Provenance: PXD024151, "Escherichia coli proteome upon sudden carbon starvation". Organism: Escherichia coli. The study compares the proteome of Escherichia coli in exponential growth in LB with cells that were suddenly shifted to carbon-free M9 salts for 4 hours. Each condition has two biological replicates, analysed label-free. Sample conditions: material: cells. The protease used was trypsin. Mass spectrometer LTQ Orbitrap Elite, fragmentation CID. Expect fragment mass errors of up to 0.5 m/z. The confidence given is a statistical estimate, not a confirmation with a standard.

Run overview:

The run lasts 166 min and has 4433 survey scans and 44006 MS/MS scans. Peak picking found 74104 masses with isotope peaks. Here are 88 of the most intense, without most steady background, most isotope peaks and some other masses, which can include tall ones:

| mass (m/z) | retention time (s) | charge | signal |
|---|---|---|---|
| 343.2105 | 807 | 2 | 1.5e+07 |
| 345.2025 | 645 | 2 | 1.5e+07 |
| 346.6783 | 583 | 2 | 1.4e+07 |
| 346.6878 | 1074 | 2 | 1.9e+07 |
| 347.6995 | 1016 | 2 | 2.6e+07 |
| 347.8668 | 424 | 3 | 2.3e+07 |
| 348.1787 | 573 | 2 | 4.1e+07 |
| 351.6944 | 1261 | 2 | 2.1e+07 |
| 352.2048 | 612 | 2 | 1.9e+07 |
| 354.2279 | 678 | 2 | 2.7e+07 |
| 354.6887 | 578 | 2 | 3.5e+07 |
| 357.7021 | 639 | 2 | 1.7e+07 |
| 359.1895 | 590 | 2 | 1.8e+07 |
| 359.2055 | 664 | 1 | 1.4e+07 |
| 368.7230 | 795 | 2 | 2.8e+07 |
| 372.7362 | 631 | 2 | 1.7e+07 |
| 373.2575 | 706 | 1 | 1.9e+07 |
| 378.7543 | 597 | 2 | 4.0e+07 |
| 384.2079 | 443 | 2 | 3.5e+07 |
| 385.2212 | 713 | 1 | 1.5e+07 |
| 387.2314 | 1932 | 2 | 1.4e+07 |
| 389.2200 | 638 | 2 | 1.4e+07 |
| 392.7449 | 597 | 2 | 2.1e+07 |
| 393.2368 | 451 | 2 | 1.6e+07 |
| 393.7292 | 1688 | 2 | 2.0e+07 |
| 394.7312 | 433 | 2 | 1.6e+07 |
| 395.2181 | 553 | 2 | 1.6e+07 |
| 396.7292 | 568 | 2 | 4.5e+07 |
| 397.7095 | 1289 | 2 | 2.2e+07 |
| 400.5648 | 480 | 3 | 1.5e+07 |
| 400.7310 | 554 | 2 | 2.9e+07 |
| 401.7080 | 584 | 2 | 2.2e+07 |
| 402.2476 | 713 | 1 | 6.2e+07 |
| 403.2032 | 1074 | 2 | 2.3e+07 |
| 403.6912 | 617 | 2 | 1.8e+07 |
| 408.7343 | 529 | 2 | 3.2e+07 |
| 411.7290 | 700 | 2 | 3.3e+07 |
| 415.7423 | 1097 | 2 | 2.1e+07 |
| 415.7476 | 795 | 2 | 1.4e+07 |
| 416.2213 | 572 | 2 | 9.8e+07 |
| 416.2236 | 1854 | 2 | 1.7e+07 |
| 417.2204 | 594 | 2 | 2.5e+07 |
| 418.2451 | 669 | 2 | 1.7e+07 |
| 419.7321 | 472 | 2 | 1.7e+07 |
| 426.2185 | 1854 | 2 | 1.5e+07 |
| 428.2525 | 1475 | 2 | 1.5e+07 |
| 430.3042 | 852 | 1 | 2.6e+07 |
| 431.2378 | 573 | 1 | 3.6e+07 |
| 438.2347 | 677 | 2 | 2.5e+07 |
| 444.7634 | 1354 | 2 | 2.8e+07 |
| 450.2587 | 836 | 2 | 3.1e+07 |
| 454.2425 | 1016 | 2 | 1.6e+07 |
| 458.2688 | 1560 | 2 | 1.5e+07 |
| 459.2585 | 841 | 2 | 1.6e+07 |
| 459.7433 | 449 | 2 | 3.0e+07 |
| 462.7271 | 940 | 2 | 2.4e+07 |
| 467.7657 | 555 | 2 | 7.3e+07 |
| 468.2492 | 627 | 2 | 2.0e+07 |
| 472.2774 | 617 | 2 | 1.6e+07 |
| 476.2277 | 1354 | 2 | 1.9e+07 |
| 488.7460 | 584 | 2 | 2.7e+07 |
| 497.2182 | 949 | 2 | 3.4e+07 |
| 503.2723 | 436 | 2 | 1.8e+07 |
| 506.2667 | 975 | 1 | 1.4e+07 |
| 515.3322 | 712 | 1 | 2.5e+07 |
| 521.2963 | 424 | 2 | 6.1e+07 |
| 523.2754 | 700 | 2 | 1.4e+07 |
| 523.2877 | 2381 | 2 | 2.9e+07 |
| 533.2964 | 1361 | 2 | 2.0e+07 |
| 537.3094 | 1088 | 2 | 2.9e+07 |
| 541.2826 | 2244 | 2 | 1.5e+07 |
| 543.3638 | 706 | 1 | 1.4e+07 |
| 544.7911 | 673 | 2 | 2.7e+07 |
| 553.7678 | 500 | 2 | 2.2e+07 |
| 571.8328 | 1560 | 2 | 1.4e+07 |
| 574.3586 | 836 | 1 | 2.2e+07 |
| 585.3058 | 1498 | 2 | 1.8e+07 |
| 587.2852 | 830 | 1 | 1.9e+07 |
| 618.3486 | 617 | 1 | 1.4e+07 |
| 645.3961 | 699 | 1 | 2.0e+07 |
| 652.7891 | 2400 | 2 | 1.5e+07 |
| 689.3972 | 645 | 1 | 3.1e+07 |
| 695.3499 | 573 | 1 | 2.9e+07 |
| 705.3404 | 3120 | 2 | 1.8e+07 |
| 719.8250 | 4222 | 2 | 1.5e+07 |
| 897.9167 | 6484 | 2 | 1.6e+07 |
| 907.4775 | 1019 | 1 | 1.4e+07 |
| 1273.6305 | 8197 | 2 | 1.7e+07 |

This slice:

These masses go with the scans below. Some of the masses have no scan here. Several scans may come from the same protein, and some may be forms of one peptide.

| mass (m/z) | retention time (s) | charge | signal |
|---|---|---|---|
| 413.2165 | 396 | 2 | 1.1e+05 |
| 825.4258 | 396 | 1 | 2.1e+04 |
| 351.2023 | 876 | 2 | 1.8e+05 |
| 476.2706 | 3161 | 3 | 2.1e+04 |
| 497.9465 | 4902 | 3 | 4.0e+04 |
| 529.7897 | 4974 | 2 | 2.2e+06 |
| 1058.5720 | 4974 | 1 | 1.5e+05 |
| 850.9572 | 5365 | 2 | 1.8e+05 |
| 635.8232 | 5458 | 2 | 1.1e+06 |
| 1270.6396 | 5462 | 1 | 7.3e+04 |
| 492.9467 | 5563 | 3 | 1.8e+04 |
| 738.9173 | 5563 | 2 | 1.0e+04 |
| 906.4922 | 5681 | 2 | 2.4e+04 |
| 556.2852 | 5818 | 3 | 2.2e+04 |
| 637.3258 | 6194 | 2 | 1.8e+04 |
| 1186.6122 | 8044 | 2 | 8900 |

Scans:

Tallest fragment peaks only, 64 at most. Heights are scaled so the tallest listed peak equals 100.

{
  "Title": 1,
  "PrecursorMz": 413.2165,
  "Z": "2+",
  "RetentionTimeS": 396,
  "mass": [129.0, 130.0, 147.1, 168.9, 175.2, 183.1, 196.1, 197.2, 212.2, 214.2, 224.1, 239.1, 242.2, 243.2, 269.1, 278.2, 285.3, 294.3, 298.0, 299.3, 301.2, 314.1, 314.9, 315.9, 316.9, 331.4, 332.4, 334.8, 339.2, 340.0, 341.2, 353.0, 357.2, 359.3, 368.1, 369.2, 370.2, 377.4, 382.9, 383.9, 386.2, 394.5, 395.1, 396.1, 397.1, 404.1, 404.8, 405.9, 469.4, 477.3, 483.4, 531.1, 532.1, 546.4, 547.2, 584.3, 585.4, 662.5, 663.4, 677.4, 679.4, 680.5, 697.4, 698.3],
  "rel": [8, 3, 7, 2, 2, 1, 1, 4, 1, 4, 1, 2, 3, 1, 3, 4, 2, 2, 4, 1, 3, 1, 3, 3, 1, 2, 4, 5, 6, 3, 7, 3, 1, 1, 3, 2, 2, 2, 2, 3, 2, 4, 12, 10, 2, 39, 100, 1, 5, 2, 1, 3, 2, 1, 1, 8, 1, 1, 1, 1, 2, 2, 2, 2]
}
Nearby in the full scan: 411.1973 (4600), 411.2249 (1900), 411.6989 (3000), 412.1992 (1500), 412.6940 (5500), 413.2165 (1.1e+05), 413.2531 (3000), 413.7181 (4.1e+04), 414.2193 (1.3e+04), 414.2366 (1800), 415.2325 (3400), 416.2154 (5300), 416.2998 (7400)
Top candidate: QLDHGQK
Estimated probability: 0.95
Assigned peaks:
147.1: y1
214.2: a2
242.2: b2
332.4: y3
339.2: b3-18
404.1: parent-18^2+
469.4: y4
584.3: y5
585.4: y5 M+1
680.5: y6-17

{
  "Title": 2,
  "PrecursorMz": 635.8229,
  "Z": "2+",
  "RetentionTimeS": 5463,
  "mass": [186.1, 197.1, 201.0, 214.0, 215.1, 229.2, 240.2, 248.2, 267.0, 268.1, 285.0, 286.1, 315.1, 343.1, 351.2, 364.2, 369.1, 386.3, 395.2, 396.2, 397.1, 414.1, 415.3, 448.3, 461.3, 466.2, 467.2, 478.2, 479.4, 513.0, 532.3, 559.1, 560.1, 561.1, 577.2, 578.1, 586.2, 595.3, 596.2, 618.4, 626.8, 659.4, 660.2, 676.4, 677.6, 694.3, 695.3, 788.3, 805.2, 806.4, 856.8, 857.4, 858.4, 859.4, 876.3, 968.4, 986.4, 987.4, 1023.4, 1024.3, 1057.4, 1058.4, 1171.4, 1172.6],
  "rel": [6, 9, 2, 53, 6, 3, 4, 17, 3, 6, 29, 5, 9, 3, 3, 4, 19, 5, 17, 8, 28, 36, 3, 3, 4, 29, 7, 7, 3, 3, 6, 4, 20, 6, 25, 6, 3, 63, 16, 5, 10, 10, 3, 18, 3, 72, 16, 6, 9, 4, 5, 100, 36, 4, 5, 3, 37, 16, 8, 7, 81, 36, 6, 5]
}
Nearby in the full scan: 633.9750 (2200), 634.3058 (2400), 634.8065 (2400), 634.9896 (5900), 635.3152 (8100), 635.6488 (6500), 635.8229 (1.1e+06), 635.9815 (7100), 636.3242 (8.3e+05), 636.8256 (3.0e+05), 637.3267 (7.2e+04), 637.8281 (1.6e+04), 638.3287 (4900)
Top candidate: VNAEYVEAFTK
Estimated probability: 0.99
Assigned peaks:
186.1: a2
197.1: b2-17
214.0: b2
248.2: y2
267.0: b3-18
268.1: b3-17
285.0: b3
395.2: y3
397.1: b4-17
414.1: b4
448.3: y4-18
466.2: y4
467.2: y4 M+1
559.1: b5-18
560.1: b5-17
561.1: b5-17 M+1
577.2: b5
586.2: y10^2+
595.3: y5
596.2: y5 M+1
626.8: parent-18^2+
659.4: b6-17
660.2: b6-17 M+1
676.4: b6 or y6-18
694.3: y6
695.3: y6 M+1
788.3: b7-17
805.2: b7
806.4: b7 M+1
857.4: y7
858.4: y7 M+1
876.3: b8
968.4: y8-18
986.4: y8
987.4: y8 M+1
1023.4: b9
1057.4: y9
1058.4: y9 M+1
1171.4: y10
1172.6: y10 M+1

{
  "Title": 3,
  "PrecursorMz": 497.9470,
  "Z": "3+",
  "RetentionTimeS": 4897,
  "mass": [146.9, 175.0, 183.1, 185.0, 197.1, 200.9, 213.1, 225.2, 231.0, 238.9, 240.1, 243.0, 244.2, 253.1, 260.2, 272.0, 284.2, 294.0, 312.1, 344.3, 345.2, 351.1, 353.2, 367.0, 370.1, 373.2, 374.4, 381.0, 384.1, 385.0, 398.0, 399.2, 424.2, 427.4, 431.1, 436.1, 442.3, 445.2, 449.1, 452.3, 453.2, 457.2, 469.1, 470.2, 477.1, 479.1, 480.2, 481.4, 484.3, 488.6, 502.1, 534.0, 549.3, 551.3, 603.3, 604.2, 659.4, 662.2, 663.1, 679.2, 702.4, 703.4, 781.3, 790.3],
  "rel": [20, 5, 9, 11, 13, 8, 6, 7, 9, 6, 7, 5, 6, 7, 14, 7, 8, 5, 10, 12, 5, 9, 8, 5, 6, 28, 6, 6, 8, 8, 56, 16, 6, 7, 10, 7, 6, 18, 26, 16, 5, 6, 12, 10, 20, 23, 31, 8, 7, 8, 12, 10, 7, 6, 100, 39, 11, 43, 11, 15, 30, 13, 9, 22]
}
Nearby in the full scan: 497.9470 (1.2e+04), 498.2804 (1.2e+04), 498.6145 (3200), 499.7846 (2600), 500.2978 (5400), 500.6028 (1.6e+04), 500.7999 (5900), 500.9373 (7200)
Top candidate: [Gln->pyro-Glu]-QLDHGQKVTELLK
Estimated probability: 0.99
Assigned peaks:
146.9: y1
197.1: a2
225.2: b2
260.2: y2
312.1: a3
373.2: y3
374.4: y3 M+1
385.0: y10^3+
445.2: b8^2+
477.1: b4
480.2: y8^2+
484.3: y4-18
502.1: y4
603.3: y5
604.2: y5 M+1
662.2: b6
663.1: b6 M+1
702.4: y6
703.4: y6 M+1
790.3: b7

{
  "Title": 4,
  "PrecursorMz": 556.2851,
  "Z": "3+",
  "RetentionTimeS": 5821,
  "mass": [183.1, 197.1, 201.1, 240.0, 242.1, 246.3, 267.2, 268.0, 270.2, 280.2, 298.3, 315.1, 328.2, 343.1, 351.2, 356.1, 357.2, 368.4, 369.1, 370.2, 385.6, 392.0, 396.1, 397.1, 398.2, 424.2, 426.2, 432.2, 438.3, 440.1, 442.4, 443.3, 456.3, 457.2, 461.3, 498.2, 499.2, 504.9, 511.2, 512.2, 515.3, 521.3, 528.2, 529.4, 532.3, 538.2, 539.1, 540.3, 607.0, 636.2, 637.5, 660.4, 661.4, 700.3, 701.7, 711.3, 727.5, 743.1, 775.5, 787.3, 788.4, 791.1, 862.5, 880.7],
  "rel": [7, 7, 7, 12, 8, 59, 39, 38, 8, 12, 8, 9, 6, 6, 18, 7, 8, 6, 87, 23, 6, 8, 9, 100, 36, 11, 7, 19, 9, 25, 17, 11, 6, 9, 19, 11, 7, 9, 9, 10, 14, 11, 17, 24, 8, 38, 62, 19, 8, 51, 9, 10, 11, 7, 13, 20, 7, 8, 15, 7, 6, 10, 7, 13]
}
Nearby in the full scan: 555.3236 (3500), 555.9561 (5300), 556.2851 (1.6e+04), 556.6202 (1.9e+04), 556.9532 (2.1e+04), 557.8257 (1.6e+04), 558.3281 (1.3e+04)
Top candidate: VN[Ammonia-loss]AEYVEAFTKGEVK
Estimated probability: 0.50
Assigned peaks:
197.1: b2
240.0: a3
246.3: y2
357.2: y3-18
385.6: b7-18^2+
397.1: b4
398.2: b4 M+1
432.2: y4
440.1: y8^2+
504.9: y9^2+
636.2: y11^2+
661.4: y6
700.3: y12^2+
711.3: b13^2+
862.5: y8-17

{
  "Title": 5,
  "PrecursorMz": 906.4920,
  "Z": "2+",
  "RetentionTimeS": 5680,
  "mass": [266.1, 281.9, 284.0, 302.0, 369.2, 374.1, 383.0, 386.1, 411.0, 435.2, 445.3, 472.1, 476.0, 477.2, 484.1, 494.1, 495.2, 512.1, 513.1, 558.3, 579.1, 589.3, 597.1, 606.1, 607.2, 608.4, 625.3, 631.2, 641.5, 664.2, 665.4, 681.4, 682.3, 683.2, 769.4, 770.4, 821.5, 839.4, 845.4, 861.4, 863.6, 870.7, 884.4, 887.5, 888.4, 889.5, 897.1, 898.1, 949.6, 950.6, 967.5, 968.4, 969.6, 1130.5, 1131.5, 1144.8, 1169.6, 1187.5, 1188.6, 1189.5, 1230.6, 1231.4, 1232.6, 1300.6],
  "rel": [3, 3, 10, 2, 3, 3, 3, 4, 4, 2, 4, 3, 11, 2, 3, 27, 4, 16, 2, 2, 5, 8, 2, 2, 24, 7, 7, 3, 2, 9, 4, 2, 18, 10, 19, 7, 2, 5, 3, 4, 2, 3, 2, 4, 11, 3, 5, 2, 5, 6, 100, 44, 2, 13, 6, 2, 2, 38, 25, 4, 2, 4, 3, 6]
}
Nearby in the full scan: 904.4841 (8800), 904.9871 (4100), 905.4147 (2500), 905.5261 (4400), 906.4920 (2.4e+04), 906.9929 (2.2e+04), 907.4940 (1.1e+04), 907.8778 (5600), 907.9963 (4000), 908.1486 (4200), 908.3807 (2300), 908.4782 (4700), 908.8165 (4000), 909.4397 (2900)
Top candidate: [Gln->pyro-Glu]-QVAETIGYPTPNLAARK
Estimated probability: 0.99
Assigned peaks:
374.1: y3
383.0: a4
411.0: b4
445.3: y4
494.1: b5-18
512.1: b5
513.1: b5 M+1
558.3: y5
597.1: a6
607.2: b6-18
608.4: b6-18 M+1
625.3: b6
664.2: b7-18
682.3: b7
683.2: b7 M+1
769.4: y7
770.4: y7 M+1
845.4: b8
967.5: y9
968.4: y9 M+1
1130.5: y10
1131.5: y10 M+1
1169.6: y11-18
1187.5: y11
1188.6: y11 M+1
1300.6: y12

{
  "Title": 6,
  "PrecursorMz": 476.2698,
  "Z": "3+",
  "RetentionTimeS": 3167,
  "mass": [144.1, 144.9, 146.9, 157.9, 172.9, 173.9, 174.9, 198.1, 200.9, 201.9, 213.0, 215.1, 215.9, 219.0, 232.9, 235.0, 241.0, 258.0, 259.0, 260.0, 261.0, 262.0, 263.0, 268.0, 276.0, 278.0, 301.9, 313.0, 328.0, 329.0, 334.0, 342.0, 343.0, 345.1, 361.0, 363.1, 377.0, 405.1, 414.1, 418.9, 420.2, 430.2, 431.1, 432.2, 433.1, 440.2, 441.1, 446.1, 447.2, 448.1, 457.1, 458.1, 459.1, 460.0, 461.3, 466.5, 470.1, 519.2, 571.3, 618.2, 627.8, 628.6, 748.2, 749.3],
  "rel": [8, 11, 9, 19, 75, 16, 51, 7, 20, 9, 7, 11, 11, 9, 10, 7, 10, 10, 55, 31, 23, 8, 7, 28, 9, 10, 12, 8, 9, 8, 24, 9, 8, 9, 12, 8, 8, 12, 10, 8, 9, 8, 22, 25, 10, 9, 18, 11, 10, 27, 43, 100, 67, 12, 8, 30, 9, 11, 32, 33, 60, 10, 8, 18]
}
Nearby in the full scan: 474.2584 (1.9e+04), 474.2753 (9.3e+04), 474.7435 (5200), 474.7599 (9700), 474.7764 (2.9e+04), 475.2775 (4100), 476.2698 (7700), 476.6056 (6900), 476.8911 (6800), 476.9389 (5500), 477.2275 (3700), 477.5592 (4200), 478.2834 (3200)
Top candidate: ATIGDQVKPGDVVK
Estimated probability: 0.98
Assigned peaks:
144.9: a2
146.9: y1
172.9: b2
258.0: a3
259.0: y5^2+
268.0: b3-18
345.1: y3
418.9: y12^3+
458.1: b5
571.3: y11^2+
627.8: y12^2+

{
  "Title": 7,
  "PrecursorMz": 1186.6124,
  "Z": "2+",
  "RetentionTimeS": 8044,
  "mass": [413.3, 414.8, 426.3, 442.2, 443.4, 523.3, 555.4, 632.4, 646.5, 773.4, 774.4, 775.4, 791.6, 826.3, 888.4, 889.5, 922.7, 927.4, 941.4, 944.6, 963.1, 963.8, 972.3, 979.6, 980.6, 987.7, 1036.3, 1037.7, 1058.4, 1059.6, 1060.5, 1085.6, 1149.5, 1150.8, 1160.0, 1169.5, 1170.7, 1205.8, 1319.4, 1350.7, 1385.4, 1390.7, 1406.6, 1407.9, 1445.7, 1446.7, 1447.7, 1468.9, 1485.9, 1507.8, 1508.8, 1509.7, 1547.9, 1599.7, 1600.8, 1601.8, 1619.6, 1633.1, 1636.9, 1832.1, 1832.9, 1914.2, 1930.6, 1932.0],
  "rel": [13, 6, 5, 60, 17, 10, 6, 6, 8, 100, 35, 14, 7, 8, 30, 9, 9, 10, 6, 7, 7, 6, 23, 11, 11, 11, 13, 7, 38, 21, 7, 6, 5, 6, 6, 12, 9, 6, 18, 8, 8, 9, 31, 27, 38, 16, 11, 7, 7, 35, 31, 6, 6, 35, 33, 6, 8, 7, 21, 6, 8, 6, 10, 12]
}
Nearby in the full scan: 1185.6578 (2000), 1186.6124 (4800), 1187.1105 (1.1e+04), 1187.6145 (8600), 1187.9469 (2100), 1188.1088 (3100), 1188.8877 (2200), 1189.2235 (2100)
Top candidate: [Gln->pyro-Glu]-QSVDQPVQTGYKAVDSMIPIGR
Estimated probability: 0.90
Assigned peaks:
413.3: b4
442.2: y4
443.4: y4 M+1
523.3: b5-18
555.4: y5
773.4: y7
774.4: y7 M+1
888.4: y8
889.5: y8 M+1
987.7: y9
1058.4: y10
1059.6: y10 M+1
1169.5: b11-17 or y11-17
1385.4: b13
1406.6: y13
1507.8: y14
1508.8: y14 M+1
1599.7: b15
1600.8: b15 M+1
1832.1: y17
1930.6: b18

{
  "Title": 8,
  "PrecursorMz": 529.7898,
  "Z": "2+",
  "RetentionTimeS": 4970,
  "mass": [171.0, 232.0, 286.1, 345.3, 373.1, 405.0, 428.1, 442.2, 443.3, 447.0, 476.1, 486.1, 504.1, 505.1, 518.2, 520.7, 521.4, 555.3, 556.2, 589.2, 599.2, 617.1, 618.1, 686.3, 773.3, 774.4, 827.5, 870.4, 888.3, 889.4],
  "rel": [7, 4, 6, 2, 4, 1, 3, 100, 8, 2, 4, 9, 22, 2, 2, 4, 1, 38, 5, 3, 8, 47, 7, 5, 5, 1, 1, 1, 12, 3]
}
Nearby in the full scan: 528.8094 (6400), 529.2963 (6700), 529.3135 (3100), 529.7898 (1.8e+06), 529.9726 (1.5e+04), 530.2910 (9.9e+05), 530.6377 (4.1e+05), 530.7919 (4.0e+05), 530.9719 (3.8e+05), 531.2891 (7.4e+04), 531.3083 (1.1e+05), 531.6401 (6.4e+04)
Relative to scan 7, the neutral mass is about 1313.65 Da lighter. Recurring here: scan 7's y4, y5, y7 and y8. Shifted by that mass: scan 7's b15 to 286.1 (b3 here), b18 to 617.1 (b6 here).
Top candidate: AVDSMIPIGR
Estimated probability: 0.99
Assigned peaks:
171.0: b2
232.0: y2
286.1: b3
345.3: y3
373.1: b4
442.2: y4
443.3: y4 M+1
476.1: a5
486.1: b5-18
504.1: b5
505.1: b5 M+1
520.7: parent-18^2+
555.3: y5
556.2: y5 M+1
589.2: a6
599.2: b6-18
617.1: b6
618.1: b6 M+1
686.3: y6
773.3: y7
774.4: y7 M+1
870.4: y8-18
888.3: y8
889.4: y8 M+1

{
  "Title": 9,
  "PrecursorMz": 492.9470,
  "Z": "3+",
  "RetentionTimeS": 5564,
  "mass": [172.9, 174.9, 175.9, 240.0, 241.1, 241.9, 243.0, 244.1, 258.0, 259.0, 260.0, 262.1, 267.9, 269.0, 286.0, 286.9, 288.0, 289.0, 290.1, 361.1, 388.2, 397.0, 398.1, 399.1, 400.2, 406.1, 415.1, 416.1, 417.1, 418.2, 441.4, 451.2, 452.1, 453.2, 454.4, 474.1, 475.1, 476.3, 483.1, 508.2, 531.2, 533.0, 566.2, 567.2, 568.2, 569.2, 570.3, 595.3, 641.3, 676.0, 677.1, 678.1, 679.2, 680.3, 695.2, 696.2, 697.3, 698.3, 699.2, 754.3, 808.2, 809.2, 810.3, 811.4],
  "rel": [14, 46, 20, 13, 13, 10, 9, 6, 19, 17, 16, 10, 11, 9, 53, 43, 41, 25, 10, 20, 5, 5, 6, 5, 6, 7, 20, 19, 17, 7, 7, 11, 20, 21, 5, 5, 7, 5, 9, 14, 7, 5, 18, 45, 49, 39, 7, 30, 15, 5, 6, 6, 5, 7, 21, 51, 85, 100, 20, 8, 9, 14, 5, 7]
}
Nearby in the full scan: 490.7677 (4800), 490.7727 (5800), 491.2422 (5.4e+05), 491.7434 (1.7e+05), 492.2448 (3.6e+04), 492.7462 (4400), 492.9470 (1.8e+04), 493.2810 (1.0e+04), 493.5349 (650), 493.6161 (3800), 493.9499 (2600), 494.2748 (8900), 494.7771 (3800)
Top candidate: KAQIAELQSFVSR
Estimated probability: 0.99
Assigned peaks:
174.9: y1
262.1: y2
361.1: y3
483.1: y8^2+
508.2: y4
595.3: y5
641.3: b6
754.3: b7

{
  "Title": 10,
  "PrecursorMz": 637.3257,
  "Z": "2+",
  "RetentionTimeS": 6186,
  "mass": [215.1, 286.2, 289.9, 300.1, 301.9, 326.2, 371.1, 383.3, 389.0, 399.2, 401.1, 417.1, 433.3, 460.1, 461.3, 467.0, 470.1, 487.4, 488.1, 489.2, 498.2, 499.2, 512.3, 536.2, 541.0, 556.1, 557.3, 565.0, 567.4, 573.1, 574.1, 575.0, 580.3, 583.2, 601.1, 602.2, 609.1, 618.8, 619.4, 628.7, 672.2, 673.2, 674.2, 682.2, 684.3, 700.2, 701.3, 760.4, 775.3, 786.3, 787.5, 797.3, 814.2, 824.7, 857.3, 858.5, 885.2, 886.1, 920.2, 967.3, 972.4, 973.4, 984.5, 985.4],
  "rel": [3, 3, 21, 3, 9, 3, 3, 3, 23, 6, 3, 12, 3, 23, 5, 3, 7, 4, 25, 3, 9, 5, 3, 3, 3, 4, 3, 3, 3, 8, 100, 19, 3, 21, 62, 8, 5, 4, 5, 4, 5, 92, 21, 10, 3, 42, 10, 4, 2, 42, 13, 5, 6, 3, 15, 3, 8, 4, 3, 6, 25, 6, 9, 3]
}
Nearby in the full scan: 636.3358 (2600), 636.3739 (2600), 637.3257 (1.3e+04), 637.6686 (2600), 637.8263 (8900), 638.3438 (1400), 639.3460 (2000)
Top candidate: SDVDALVNAVDR
Estimated probability: 0.99
Assigned peaks:
289.9: y2
301.9: b3
371.1: y3-18
389.0: y3
417.1: b4
460.1: y4
470.1: b5-18
488.1: b5
489.2: b5 M+1
536.2: y10^2+
556.1: y5-18
574.1: y5
575.0: y5 M+1
583.2: b6-18
601.1: b6
602.2: b6 M+1
672.2: a7
673.2: y6
674.2: y6 M+1
682.2: b7-18
700.2: b7
701.3: b7 M+1
786.3: y7
787.5: y7 M+1
797.3: b8-17
814.2: b8
857.3: y8
858.5: y8 M+1
885.2: b9
886.1: b9 M+1
967.3: b10-17
972.4: y9
973.4: y9 M+1

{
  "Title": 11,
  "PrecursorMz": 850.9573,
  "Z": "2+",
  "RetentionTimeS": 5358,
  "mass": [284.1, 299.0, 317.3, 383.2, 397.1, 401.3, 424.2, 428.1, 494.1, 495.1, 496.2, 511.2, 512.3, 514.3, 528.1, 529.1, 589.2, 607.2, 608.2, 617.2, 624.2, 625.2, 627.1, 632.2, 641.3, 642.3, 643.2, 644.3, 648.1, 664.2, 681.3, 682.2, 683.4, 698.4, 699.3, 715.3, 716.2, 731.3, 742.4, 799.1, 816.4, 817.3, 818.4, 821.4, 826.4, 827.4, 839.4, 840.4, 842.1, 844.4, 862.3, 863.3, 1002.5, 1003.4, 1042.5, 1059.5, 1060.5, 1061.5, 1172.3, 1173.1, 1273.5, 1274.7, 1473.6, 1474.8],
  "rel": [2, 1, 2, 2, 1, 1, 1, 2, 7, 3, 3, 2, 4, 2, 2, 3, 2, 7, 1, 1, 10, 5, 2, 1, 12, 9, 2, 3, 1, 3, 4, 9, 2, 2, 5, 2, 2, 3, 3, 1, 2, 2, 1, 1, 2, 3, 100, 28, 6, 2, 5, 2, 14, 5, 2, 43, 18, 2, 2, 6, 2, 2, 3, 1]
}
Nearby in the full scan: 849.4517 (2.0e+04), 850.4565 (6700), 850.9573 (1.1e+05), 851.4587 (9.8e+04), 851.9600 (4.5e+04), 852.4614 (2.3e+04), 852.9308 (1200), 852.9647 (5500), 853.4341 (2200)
Top candidate: QVAETIGYPTPNLAAR
Estimated probability: 0.99
Assigned peaks:
529.1: b5
624.2: b6-18 or y6-17
641.3: y6
642.3: b6
643.2: b6 M+1
681.3: b7-18
682.2: b7-17
683.4: b7-17 M+1
699.3: b7
742.4: y7
839.4: y8
840.4: y8 M+1
842.1: parent-18^2+
844.4: b8-18
862.3: b8
863.3: b8 M+1
1002.5: y9
1003.4: y9 M+1
1059.5: y10
1060.5: b10
1061.5: b10 M+1
1273.5: y12
1274.7: y12 M+1
1473.6: y14

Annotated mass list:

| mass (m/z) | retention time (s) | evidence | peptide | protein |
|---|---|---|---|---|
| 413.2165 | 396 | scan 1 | QLDHGQK | atpA |
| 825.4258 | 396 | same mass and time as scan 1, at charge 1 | QLDHGQK | atpA |
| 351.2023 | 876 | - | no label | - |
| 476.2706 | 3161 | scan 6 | ATIGDQVKPGDVVK | rluF |
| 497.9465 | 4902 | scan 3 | [Gln->pyro-Glu]-QLDHGQKVTELLK | atpA |
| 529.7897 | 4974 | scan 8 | AVDSMIPIGR | atpA |
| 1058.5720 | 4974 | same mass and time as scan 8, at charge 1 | AVDSMIPIGR | atpA |
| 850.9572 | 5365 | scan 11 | QVAETIGYPTPNLAAR | potD |
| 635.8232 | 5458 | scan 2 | VNAEYVEAFTK | atpA |
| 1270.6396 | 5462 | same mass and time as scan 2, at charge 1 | VNAEYVEAFTK | atpA |
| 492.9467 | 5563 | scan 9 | KAQIAELQSFVSR | ybiT |
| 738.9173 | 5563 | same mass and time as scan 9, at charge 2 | KAQIAELQSFVSR | ybiT |
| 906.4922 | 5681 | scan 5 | [Gln->pyro-Glu]-QVAETIGYPTPNLAARK | potD |
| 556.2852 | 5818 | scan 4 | VN[Ammonia-loss]AEYVEAFTKGEVK (uncertain) | atpA, if the peptide is right |
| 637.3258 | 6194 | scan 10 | SDVDALVNAVDR | csdA |
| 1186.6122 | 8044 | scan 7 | [Gln->pyro-Glu]-QSVDQPVQTGYKAVDSMIPIGR | atpA |

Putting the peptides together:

- Scans 1, 2, 3, 7 and 8: 5 peptides of ATP synthase subunit alpha (atpA, P0ABB2). These scans cover residues 140-161, 304-314 and 420-432 of its 513 residues. Scan 4 may belong here too.
- Scans 5 and 11: 2 peptides of Spermidine/putrescine-binding periplasmic protein (potD, P0AFK9). These scans cover residues 286-302 of its 348 residues.